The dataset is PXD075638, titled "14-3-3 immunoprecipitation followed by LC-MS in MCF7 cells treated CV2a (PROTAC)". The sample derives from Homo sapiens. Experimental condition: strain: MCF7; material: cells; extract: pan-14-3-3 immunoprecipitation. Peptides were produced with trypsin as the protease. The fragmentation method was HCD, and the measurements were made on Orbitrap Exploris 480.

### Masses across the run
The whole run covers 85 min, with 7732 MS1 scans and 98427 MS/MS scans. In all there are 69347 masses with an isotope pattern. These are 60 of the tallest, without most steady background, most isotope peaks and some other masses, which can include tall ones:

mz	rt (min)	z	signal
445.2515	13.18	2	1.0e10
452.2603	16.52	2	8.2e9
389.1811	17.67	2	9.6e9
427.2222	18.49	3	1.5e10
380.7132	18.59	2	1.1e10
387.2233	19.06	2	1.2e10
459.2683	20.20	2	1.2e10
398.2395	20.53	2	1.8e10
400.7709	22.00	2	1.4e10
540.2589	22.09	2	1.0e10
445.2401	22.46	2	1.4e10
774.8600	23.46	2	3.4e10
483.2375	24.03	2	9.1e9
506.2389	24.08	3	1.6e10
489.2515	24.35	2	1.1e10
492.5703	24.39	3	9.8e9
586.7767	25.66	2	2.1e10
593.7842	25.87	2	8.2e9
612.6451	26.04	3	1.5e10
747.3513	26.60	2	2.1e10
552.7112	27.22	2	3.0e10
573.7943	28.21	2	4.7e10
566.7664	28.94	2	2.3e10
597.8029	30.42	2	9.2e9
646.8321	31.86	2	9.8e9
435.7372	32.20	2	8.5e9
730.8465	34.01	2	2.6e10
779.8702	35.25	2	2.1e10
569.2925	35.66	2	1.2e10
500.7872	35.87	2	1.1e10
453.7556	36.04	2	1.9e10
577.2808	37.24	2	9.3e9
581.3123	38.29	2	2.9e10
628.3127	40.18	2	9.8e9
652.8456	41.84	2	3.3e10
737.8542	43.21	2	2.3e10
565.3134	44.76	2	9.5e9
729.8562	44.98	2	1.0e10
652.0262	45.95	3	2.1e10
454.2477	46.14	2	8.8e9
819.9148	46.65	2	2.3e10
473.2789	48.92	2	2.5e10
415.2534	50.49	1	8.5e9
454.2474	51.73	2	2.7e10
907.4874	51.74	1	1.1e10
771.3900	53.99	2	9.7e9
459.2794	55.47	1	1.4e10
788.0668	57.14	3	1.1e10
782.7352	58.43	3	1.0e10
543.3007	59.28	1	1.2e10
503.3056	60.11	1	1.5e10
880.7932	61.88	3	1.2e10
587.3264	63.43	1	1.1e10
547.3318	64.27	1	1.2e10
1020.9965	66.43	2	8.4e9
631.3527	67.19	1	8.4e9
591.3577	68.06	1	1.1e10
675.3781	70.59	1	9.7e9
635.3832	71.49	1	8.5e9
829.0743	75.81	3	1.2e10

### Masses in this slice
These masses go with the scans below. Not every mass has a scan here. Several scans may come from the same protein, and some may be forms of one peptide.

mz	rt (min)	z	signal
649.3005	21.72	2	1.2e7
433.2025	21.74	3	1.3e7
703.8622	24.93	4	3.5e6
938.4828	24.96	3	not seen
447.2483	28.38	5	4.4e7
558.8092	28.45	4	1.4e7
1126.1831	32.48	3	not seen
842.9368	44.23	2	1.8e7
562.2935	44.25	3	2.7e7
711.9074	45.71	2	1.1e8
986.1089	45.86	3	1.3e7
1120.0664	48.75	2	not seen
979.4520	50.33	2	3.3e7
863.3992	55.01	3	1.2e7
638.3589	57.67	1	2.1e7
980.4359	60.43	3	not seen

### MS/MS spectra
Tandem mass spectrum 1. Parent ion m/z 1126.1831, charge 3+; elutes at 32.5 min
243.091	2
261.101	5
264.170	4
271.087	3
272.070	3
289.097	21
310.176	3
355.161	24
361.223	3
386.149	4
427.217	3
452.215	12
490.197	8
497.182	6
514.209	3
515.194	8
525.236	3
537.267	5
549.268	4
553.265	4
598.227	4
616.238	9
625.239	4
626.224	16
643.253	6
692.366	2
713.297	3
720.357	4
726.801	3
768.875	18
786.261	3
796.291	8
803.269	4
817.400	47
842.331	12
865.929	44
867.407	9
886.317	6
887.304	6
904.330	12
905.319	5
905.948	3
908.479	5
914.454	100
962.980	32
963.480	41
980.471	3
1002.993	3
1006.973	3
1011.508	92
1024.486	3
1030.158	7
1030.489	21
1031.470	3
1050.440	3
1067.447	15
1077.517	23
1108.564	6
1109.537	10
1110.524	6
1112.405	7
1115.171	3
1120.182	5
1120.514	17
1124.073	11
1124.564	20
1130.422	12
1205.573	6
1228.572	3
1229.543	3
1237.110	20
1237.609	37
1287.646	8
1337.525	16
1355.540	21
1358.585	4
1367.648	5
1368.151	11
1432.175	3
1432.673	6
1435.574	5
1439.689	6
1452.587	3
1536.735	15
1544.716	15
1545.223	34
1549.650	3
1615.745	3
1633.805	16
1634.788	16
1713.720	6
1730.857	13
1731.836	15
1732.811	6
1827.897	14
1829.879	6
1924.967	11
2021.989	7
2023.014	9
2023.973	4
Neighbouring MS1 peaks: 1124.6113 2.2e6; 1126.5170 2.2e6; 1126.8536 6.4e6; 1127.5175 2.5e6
Interpreted peaks: a2 261.10, b2-H2O 271.09, b2-NH3 272.07, b2 289.10, internal-PQE 355.16, b3 386.15, internal-PEPQ 452.22, b4-NH3 497.18, b4 514.21, internal-C(cam)PQE 515.19, y5 537.27, internal-PEPQP 549.27, internal-PQEC(cam)T 616.24, b5-H2O 625.24, b5-NH3 626.22, b5 643.25, internal-PQEC(cam)TP 713.30, y14^2+ 720.36, y15^2+ 768.88, b6-NH3 786.26, y16^2+ 817.40, y17^2+ 865.93, b7-H2O 886.32, b7-NH3 887.30, b7 904.33, y18-NH3^2+ 905.95, y18^2+ 914.45, y19^2+ 962.98, y19^2+ isotope 963.48, y10 980.47, y20-NH3^2+ 1002.99, y20^2+ 1011.51, y29^3+ 1030.16, y29^3+ isotope 1030.49, y11 1077.52, b9-H2O 1112.41, parent-H2O^3+ 1120.18, parent-NH3^3+ 1120.51, y22^2+ 1124.07, b9 1130.42, y12 1205.57, y24^2+ 1237.11, y24^2+ isotope 1237.61, y25^2+ 1287.65, b11-H2O 1337.53, b11 1355.54, y26^2+ 1367.65, y26^2+ isotope 1368.15, y27^2+ 1432.18, y27^2+ isotope 1432.67, b12-NH3 1435.57, y14 1439.69, b12 1452.59, y15 1536.74, y29^2+ 1544.72, y29^2+ isotope 1545.22, b13 1549.65, y30-H2O^2+ 1615.75, y16 1633.81, y17 1730.86, y18 1827.90, y19 1924.97, y20 2021.99
Possible peptides:
1. QC(cam)PQEC(cam)TPEPQPPPPPPPHQPLGSGESSSTR (99%)
Protein: Insulin receptor substrate 1 (IRS1, P35568)

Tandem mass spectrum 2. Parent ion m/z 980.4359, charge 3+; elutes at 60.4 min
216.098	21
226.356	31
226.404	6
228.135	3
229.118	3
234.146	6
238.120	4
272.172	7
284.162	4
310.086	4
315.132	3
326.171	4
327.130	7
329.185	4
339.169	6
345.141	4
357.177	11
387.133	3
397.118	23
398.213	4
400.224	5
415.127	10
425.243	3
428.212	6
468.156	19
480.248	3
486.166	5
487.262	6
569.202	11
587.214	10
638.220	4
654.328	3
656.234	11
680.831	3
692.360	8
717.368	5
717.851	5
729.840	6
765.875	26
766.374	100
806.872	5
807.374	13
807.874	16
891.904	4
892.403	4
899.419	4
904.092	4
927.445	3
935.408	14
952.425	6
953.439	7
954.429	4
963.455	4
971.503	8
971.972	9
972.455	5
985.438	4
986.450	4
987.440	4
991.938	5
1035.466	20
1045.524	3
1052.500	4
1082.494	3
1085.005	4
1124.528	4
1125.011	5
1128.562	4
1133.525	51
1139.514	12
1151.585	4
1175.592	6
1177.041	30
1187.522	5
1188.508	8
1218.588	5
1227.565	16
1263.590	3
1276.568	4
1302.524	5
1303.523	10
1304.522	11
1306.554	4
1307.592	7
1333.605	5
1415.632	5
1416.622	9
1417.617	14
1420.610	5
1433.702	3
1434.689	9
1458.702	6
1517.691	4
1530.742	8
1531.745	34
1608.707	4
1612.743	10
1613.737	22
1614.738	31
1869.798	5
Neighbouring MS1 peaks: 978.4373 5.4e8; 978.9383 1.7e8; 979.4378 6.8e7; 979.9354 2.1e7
Interpreted peaks: y2 272.17, internal-SPV 284.16, b3-H2O 310.09, internal-PSAT 357.18, a4 387.13, b4-H2O 397.12, b4 415.13, b5-H2O 468.16, b5 486.17, b6-H2O 569.20, b6 587.21, b7-H2O 656.23, y5 692.36, y6 807.37, y18^2+ 935.41, y19^2+ 991.94, y20^2+ 1035.47, y9 1082.49, y21^2+ 1085.01, y22-H2O^2+ 1124.53, y22-NH3^2+ 1125.01, y22^2+ 1133.53, y10 1139.51, y23^2+ 1177.04, y24^2+ 1227.57, y11 1276.57, y12 1333.61, y13 1420.61, y15 1608.71, y18 1869.80
Possible peptides:
1. C(pyrocam)SPSATSPVSLSSSSTSGHGSTSDC(cam)LFPR (70%)
Protein: Insulin receptor substrate 1 (IRS1, P35568), if the peptide is right

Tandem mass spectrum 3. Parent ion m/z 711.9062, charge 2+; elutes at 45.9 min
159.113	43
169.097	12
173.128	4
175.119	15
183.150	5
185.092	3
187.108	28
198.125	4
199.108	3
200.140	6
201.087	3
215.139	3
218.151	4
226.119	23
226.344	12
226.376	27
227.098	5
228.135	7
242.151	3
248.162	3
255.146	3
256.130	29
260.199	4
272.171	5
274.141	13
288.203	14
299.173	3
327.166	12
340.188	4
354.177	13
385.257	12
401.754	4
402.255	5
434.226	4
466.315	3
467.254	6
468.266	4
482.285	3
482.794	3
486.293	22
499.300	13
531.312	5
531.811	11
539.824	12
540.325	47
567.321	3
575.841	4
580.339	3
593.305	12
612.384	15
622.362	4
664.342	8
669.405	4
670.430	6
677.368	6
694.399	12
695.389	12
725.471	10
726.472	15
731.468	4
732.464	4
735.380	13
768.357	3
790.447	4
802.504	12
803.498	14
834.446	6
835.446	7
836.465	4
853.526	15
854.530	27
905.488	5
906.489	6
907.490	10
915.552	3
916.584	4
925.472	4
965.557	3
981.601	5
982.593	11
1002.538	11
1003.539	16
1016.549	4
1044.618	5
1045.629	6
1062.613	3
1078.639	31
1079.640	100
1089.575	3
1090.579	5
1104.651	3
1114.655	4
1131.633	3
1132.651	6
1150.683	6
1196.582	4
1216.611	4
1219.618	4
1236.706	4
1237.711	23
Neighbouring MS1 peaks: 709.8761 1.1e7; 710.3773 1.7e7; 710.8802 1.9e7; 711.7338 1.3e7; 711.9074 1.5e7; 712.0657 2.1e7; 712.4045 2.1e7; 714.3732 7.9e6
Interpreted peaks: a2 159.11, b2-H2O 169.10, y1 175.12, b2 187.11, b3-H2O 256.13, b3 274.14, y2 288.20, b4-H2O 327.17, internal-PQQ 354.18, y3 385.26, y4 499.30, y9-NH3^2+ 531.31, y9^2+ 539.82, y5 612.38, y6 725.47, y7 853.53, b9-NH3 907.49, y9 1078.64, y10-NH3 1132.65, y11 1236.71
Possible peptides:
1. SVSAPQQIINPIR (99%)
Protein: Insulin receptor substrate 1 (IRS1, P35568)

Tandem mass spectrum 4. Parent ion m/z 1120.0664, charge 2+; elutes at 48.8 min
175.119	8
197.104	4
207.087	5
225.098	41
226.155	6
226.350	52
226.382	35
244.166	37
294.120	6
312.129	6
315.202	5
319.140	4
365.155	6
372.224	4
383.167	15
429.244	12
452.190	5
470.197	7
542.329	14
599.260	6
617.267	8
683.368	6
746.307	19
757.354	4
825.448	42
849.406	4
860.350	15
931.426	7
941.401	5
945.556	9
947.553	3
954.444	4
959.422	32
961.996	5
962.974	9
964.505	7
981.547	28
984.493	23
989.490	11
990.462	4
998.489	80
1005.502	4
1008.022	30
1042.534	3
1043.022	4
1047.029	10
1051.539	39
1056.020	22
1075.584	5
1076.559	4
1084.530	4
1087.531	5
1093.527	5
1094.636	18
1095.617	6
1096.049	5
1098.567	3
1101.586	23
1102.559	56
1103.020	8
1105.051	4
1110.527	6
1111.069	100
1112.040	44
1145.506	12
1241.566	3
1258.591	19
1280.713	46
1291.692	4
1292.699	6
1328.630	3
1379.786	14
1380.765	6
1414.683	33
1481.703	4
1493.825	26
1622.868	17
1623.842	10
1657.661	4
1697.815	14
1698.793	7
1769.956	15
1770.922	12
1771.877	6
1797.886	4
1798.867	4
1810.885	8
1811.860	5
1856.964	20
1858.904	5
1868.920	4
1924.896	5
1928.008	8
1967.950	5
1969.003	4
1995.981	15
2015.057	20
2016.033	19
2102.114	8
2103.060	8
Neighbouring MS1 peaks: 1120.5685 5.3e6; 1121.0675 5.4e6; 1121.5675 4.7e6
Interpreted peaks: a2 197.10, b2-H2O 207.09, b2 225.10, y2-H2O 226.16, y2 244.17, b3-H2O 294.12, b3 312.13, y3 315.20, b4-H2O 365.16, y4 372.22, b4 383.17, y5 429.24, b5-H2O 452.19, b5 470.20, y6 542.33, b6-H2O 599.26, b6 617.27, b7 746.31, y9 825.45, b15^2+ 849.41, b8 860.35, a9 931.43, b9-H2O 941.40, b18-NH3^2+ 954.44, b9 959.42, b18^2+ 962.97, y18^2+ 964.51, y10 981.55, b19-H2O^2+ 989.49, b19^2+ 998.49, y19^2+ 1008.02, y20-H2O^2+ 1042.53, y20-NH3^2+ 1043.02, b20^2+ 1047.03, y20^2+ 1051.54, y11 1094.64, parent-H2O^2+ 1111.07, b10 1145.51, b11-NH3 1241.57, b11 1258.59, y12 1280.71, y13 1379.79, b12 1414.68, y14 1493.83, y15 1622.87, b15 1697.82, y16 1769.96, b16 1810.89, y17 1856.96, y18 1928.01, b19 1995.98, y19 2015.06
Possible peptides:
1. HSSASFENVWLRPGELGGAPK (99%)
Protein: Insulin receptor substrate 1 (IRS1, P35568)

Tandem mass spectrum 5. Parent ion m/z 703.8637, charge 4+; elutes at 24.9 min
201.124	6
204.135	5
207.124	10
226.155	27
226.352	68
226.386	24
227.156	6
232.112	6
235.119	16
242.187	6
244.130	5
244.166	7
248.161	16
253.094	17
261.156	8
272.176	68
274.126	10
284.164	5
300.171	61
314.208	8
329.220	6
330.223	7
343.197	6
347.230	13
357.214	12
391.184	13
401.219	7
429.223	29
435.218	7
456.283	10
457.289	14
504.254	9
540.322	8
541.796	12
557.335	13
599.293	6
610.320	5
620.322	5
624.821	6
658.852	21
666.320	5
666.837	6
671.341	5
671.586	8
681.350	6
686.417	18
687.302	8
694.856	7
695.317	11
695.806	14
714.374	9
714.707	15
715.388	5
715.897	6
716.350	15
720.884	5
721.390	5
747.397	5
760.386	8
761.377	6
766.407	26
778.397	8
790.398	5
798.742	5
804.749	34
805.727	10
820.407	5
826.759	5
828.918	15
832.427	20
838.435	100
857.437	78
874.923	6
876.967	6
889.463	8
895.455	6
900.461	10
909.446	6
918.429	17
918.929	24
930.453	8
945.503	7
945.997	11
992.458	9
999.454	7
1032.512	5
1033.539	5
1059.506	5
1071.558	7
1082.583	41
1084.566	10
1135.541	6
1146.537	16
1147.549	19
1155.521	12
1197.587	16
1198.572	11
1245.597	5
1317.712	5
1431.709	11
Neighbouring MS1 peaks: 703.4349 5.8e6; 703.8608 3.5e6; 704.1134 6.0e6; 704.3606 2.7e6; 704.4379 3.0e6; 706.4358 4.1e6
Interpreted peaks: y2 204.14, internal-PH-CO 207.12, internal-PK 226.16, internal-PH 235.12, y3-NH3 244.13, y3 261.16, a2 272.18, y6-NH3^2+ 274.13, b2 300.17, b3 401.22, y9^2+ 429.22, y5 435.22, y11^2+ 541.80, y12^2+ 610.32, y13^2+ 658.85, y21^3+ 714.37, y21^3+ isotope 714.71, y14^2+ 715.39, y22^3+ 747.40, y8 760.39, y23^3+ 766.41, y24^3+ 804.75, y25^3+ 838.44, y9 857.44, y17^2+ 876.97, y26^3+ 900.46, y18^2+ 945.50, y18^2+ isotope 946.00, y20-H2O^2+ 1033.54, y11 1082.58
Possible peptides:
1. LWTN(deam)GVGGHHSHVLPHPKPPVESSGGK (65%)
2. LWTNGVGGHHSHVLPHPKPPVESSGGK as its M+1 isotope (10%)
A deamidated peptide is hard to tell from a heavier isotope of the unmodified one.
Protein: Insulin receptor substrate 1 (IRS1, P35568), if the peptide is right

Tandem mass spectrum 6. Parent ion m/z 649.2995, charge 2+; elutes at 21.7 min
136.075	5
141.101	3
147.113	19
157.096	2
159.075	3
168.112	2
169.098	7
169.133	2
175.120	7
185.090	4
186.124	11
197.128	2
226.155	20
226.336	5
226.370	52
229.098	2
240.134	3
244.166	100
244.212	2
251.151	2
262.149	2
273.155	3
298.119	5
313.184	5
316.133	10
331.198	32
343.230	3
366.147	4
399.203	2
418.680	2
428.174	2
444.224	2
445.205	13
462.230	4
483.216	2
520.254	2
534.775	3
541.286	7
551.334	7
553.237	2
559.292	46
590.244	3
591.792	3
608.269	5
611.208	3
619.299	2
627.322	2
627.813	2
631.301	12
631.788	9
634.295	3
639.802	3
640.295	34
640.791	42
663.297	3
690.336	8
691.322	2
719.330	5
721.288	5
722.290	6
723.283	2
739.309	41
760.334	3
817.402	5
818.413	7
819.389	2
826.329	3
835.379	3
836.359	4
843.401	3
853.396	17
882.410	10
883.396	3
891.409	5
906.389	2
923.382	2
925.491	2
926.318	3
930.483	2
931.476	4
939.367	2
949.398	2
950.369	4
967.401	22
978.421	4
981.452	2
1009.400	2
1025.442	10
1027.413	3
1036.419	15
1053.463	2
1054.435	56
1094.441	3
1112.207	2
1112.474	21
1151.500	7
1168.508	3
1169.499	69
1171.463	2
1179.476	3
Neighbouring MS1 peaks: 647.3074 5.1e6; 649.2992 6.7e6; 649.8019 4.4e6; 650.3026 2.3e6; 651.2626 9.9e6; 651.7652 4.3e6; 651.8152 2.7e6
Interpreted peaks: imm Y 136.08, y1 147.11, b2-H2O 168.11, b2-NH3 169.10, b2 186.12, y2-H2O 226.16, y2 244.17, b3 273.16, y3-H2O 313.18, internal-PMS 316.13, y3 331.20, b8^2+ 418.68, b5-NH3 428.17, y4-H2O 444.22, b5 445.21, y5-H2O 541.29, y5 559.29, b6 608.27, parent-H2O^2+ 640.30, parent-NH3^2+ 640.79, y6 690.34, b7 739.31, y7-H2O 835.38, b8 836.36, y7 853.40, b9-H2O 949.40, b9-NH3 950.37, b9 967.40, y9 1025.44, b10-H2O 1036.42, b10 1054.44, y10 1112.47, y11 1169.50
Possible peptides:
1. KGSGDYMPMSPK (99%)
Protein: Insulin receptor substrate 1 (IRS1, P35568)

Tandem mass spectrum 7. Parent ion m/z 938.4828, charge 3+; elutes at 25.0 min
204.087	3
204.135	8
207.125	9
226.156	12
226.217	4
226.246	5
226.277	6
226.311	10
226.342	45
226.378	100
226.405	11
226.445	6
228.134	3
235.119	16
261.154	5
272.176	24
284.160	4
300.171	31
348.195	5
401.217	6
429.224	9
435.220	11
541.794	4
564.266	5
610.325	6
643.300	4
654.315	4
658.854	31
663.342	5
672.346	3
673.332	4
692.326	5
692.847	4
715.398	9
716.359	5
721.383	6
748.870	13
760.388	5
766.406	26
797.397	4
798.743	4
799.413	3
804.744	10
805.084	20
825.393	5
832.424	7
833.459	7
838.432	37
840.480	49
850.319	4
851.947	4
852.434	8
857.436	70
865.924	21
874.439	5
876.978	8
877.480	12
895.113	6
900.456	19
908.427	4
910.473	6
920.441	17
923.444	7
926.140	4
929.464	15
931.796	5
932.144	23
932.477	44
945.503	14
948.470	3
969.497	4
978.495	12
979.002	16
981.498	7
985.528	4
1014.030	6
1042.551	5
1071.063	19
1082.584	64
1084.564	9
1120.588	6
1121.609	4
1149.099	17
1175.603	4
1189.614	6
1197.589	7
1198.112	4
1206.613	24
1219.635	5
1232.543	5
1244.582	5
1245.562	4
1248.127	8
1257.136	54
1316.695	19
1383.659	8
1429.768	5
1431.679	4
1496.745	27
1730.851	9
Interpreted peaks: y2 204.14, internal-PH-CO 207.13, internal-PK 226.16, internal-PH 235.12, y3 261.15, a2 272.18, b2 300.17, b3 401.22, y9^2+ 429.22, y5 435.22, y11^2+ 541.79, y6 564.27, y12^2+ 610.33, b6-H2O 654.32, y13^2+ 658.85, y7 663.34, b6 672.35, b13^2+ 692.33, y14^2+ 715.40, b14^2+ 748.87, y8 760.39, b15^2+ 797.40, y24^3+ 804.74, y24^3+ isotope 805.08, y16^2+ 833.46, y25^3+ 838.43, y9 857.44, b16^2+ 865.92, y17^2+ 876.98, y17^2+ isotope 877.48, y26^3+ 900.46, b9 923.44, parent-H2O^3+ 932.14, parent-NH3^3+ 932.48, y18^2+ 945.50, b18-H2O^2+ 969.50, b18^2+ 978.50, b18^2+ isotope 979.00, y10 985.53, y19^2+ 1014.03, y20^2+ 1042.55, y21^2+ 1071.06, y11 1082.58, y22^2+ 1120.59, y23^2+ 1149.10, b22^2+ 1189.61, y24-H2O^2+ 1197.59, y24-NH3^2+ 1198.11, y24^2+ 1206.61, y12 1219.64, y25-H2O^2+ 1248.13, y25^2+ 1257.14, y13 1316.70, b13 1383.66, y14 1429.77, b14 1496.75, b16 1730.85
Possible peptides:
1. LWTN(deam)GVGGHHSHVLPHPKPPVESSGGK as its M+1 isotope (90%)
Protein: Insulin receptor substrate 1 (IRS1, P35568)

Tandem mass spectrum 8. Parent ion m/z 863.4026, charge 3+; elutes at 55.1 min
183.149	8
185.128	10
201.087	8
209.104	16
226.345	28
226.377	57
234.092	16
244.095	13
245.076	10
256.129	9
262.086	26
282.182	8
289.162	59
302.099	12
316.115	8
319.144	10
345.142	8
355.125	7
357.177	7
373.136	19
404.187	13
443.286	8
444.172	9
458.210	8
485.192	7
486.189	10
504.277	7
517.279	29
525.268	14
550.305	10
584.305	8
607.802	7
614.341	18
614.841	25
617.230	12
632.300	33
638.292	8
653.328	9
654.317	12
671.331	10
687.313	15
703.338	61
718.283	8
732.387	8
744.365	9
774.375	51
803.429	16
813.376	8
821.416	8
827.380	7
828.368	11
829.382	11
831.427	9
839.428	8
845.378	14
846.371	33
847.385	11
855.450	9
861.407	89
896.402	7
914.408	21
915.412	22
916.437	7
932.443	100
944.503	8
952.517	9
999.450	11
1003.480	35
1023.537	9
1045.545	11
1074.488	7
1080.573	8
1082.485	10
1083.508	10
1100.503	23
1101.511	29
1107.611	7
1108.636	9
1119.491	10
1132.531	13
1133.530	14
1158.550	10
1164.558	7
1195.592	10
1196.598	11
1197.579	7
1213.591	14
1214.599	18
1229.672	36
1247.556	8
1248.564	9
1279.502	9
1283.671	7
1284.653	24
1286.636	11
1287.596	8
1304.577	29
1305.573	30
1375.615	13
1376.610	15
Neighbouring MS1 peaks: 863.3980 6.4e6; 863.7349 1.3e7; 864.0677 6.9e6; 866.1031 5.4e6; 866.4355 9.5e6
Interpreted peaks: internal-AL 185.13, internal-EA 201.09, a2 234.09, internal-AGD 244.10, internal-DE 245.08, internal-TPG 256.13, b2 262.09, internal-PAL 282.18, y2 289.16, internal-GDE 302.10, internal-DEA 316.12, internal-SAAD 345.14, internal-TPGT 357.18, internal-AGDE 373.14, y3 404.19, y9-NH3^2+ 458.21, y4 517.28, internal-PALAGD 525.27, y5 632.30, b7 687.31, y6 703.34, y7 774.38, b9-H2O 827.38, b9 845.38, y8 861.41, b10-H2O 914.41, y9-NH3 915.41, y9 932.44, y10 1003.48, b12-H2O 1082.49, b12 1100.50, b12 isotope 1101.51, y11 1132.53, y11 isotope 1133.53, b13 1213.59, b13 isotope 1214.60, y12 1247.56, y12 isotope 1248.56, y13 1304.58, y13 isotope 1305.57, y14 1375.62, y14 isotope 1376.61
Possible peptides:
1. C(cam)TPGTGLGTSPALAGDEAASAADLDNR (99%)
Protein: Insulin receptor substrate 1 (IRS1, P35568)

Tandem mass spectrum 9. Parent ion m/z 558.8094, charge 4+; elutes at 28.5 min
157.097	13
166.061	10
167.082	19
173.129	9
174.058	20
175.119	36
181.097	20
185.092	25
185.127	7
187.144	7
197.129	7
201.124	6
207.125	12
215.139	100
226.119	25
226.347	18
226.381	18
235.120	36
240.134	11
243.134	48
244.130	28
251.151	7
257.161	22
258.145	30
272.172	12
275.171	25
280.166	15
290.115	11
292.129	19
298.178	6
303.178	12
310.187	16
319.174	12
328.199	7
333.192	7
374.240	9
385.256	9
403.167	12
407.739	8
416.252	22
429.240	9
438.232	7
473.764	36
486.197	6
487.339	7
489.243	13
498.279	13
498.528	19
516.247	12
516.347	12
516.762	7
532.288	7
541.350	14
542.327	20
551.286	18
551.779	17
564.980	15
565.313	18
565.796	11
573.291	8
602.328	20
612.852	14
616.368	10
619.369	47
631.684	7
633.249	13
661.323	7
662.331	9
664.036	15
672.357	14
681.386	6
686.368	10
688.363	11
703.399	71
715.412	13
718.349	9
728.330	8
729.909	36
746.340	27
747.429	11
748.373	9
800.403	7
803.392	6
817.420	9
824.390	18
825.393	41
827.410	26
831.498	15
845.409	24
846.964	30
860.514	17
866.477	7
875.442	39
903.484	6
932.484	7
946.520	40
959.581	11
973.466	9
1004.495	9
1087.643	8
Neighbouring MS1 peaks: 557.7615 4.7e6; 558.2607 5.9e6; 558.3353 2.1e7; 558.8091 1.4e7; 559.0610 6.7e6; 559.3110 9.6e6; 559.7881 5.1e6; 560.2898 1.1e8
Interpreted peaks: y1 175.12, y5^3+ 207.13, a2 215.14, b2 243.13, y2 272.17, internal-PSL-H2O 280.17, internal-PSL 298.18, y5^2+ 310.19, y3 385.26, y17^4+ 498.28, y17^4+ isotope 498.53, internal-PSLPH 532.29, y14^3+ 564.98, y14^3+ isotope 565.31, b10^2+ 573.29, y10^2+ 612.85, y5 619.37, y16^3+ 631.68, y17^3+ 664.04, y11^2+ 681.39, y12^2+ 729.91, y6 747.43, y14^2+ 846.96, y7 860.51, y8 959.58, y9 1087.64
Possible peptides:
1. LEPSLPHPHHQVLQPHLPR (99%)
Protein: Insulin receptor substrate 1 (IRS1, P35568)
Probably mixed in: LEC(cam)LLNNNK, 2+, precursor 559.29. Ions: b3 403.17, y4 489.24, b4 516.25, y5 602.33, y6 715.41, y7 875.44

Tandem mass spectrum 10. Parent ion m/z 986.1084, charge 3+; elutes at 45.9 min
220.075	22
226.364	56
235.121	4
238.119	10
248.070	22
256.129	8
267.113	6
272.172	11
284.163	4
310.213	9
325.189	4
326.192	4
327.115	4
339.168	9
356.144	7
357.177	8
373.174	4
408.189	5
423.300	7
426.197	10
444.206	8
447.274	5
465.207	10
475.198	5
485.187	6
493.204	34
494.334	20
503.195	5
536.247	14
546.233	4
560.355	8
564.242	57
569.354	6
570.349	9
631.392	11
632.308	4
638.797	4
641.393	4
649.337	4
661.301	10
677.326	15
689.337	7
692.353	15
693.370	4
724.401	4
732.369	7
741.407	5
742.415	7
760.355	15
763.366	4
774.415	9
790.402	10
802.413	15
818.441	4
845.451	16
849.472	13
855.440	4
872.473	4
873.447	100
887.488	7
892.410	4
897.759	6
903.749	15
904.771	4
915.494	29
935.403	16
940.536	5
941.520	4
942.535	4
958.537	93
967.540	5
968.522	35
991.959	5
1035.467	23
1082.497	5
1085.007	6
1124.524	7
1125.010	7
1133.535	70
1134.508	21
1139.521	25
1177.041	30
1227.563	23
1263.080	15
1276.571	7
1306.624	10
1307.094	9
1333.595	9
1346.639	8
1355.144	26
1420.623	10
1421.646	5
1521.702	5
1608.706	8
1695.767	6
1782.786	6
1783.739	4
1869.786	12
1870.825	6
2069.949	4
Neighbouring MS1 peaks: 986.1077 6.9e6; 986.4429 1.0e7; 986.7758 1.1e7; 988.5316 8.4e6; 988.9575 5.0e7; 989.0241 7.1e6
Interpreted peaks: a2 220.08, internal-PSA-H2O 238.12, b2 248.07, internal-PSA 256.13, y2 272.17, internal-SPV 284.16, b3-H2O 327.12, internal-PSAT 357.18, a5 475.20, b5-H2O 485.19, b5 503.20, y11^2+ 638.80, y5 692.35, y27^3+ 903.75, y18^2+ 935.40, y19^2+ 991.96, y20^2+ 1035.47, y9 1082.50, y21^2+ 1085.01, y22-H2O^2+ 1124.52, y22-NH3^2+ 1125.01, y22^2+ 1133.54, y10 1139.52, y23^2+ 1177.04, y24^2+ 1227.56, y25^2+ 1263.08, y11 1276.57, y26^2+ 1306.62, y12 1333.60, y27^2+ 1355.14, y13 1420.62, y14 1521.70, y15 1608.71, y16 1695.77, y17 1782.79, y18 1869.79, y20 2069.95
Possible peptides:
1. C(cam)SPSATSPVSLSSSSTSGHGSTSDC(cam)LFPR (99%)
Protein: Insulin receptor substrate 1 (IRS1, P35568)

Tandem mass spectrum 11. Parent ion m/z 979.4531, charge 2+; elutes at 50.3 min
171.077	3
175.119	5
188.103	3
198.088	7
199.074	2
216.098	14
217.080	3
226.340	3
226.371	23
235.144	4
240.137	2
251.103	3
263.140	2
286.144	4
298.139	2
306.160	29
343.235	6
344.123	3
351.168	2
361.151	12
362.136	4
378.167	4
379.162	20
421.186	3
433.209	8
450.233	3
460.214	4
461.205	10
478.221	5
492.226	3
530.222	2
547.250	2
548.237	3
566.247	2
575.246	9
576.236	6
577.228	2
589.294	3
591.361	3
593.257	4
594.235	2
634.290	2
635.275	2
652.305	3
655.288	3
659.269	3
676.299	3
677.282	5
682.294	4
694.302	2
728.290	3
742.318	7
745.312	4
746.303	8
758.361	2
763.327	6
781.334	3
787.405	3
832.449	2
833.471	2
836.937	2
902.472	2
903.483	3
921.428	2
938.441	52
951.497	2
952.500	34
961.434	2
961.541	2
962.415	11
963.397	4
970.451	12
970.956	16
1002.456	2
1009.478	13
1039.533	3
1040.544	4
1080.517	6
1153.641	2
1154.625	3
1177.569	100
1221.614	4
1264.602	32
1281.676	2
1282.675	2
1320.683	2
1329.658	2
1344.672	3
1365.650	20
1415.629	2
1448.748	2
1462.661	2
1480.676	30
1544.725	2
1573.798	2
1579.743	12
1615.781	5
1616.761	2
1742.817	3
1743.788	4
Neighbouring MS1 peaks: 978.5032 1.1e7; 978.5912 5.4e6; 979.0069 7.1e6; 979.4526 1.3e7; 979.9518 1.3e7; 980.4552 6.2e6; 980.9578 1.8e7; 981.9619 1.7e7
Interpreted peaks: y1 175.12, a2 188.10, b2-H2O 198.09, b2-NH3 199.07, b2 216.10, internal-DT 217.08, internal-YV-CO 235.14, internal-PAA 240.14, internal-SY 251.10, internal-YV 263.14, y2 306.16, a3 351.17, b3-H2O 361.15, b3-NH3 362.14, internal-YVD 378.17, b3 379.16, y3 421.19, b4-NH3 461.21, y4 492.23, b5-H2O 575.25, b5-NH3 576.24, y11^2+ 589.29, b5 593.26, y5 655.29, b6-H2O 676.30, b6-NH3 677.28, b6 694.30, y6 742.32, b7-H2O 763.33, b7 781.33, y8 938.44, parent-H2O^2+ 970.45, parent-H2O^2+ isotope 970.96, b10-H2O 1002.46, y9 1009.48, y10 1080.52, y11 1177.57, y12 1264.60, y13 1365.65, y14-H2O 1462.66, y14 1480.68, y15 1579.74, y16 1742.82
Possible peptides:
1. QSYVDTSPAAPVSYADMR (99%)
Protein: Insulin receptor substrate 1 (IRS1, P35568)

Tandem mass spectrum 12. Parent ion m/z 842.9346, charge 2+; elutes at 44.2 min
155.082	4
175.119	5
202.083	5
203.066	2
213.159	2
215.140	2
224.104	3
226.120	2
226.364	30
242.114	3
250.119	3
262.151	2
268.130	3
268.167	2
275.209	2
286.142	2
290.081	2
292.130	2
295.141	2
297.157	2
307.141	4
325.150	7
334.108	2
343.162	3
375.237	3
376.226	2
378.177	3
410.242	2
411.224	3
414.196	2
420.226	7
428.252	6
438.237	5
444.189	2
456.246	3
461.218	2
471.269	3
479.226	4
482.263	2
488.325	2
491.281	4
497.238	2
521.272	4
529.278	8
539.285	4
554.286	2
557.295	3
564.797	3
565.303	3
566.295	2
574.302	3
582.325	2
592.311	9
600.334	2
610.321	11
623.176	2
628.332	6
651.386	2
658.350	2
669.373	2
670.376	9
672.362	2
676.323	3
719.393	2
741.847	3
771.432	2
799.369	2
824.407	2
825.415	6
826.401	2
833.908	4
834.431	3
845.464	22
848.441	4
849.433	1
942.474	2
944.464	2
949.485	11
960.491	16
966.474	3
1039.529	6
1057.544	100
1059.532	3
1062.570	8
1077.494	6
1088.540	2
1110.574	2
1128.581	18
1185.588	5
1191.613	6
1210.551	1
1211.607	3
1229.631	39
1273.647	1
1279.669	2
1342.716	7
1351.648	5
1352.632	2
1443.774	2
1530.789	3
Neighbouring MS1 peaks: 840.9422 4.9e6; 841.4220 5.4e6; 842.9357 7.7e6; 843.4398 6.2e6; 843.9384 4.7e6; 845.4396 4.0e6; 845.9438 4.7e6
Interpreted peaks: b2 155.08, y1 175.12, internal-TL 215.14, b3-H2O 224.10, b3 242.11, y2 262.15, internal-PST-H2O 268.13, internal-PST 286.14, b4-H2O 325.15, b4 343.16, y3 375.24, a5 428.25, b5-H2O 438.24, b5 456.25, y4 488.33, y9^2+ 529.28, b6-H2O 539.29, b6 557.30, y10^2+ 564.80, y10^2+ isotope 565.30, a7 600.33, b7-H2O 610.32, b7 628.33, y5 651.39, parent-NH3^2+ 834.43, y7 845.46, y8-H2O 942.47, y8 960.49, y9-H2O 1039.53, y9 1057.54, y10-H2O 1110.57, y10 1128.58, y11 1229.63, y12 1342.72, y13 1443.77, y14 1530.79
Possible peptides:
1. GPSTLTAPN(deam)GHYILSR (99%)
Protein: Insulin receptor substrate 1 (IRS1, P35568)

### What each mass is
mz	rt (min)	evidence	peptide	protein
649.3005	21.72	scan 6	KGSGDYMPMSPK	IRS1
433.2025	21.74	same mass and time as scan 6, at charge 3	KGSGDYMPMSPK	IRS1
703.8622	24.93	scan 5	LWTN(deam)GVGGHHSHVLPHPKPPVESSGGK (uncertain)	IRS1, if the peptide is right
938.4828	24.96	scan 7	LWTN(deam)GVGGHHSHVLPHPKPPVESSGGK as its M+1 isotope	IRS1
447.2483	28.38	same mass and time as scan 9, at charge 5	LEPSLPHPHHQVLQPHLPR	IRS1
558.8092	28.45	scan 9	LEPSLPHPHHQVLQPHLPR	IRS1
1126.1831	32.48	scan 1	QC(cam)PQEC(cam)TPEPQPPPPPPPHQPLGSGESSSTR	IRS1
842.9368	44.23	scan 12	GPSTLTAPN(deam)GHYILSR	IRS1
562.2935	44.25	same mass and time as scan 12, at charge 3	GPSTLTAPN(deam)GHYILSR	IRS1
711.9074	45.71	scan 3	SVSAPQQIINPIR	IRS1
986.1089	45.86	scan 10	C(cam)SPSATSPVSLSSSSTSGHGSTSDC(cam)LFPR	IRS1
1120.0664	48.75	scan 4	HSSASFENVWLRPGELGGAPK	IRS1
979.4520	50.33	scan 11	QSYVDTSPAAPVSYADMR	IRS1
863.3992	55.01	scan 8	C(cam)TPGTGLGTSPALAGDEAASAADLDNR	IRS1
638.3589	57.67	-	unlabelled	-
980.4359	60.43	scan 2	C(pyrocam)SPSATSPVSLSSSSTSGHGSTSDC(cam)LFPR (uncertain)	IRS1, if the peptide is right

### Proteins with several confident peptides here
- Scans 1, 3, 4, 6, 7, 8, 9, 10, 11 and 12: 10 peptides of Insulin receptor substrate 1 (IRS1, P35568). These scans cover residues 382-410, 472-487, 494-520, 627-651, 698-724, 825-843, 999-1016, 1141-1161 and 1190-1220 of its 1242 residues. Scans 2 and 5 may belong here too.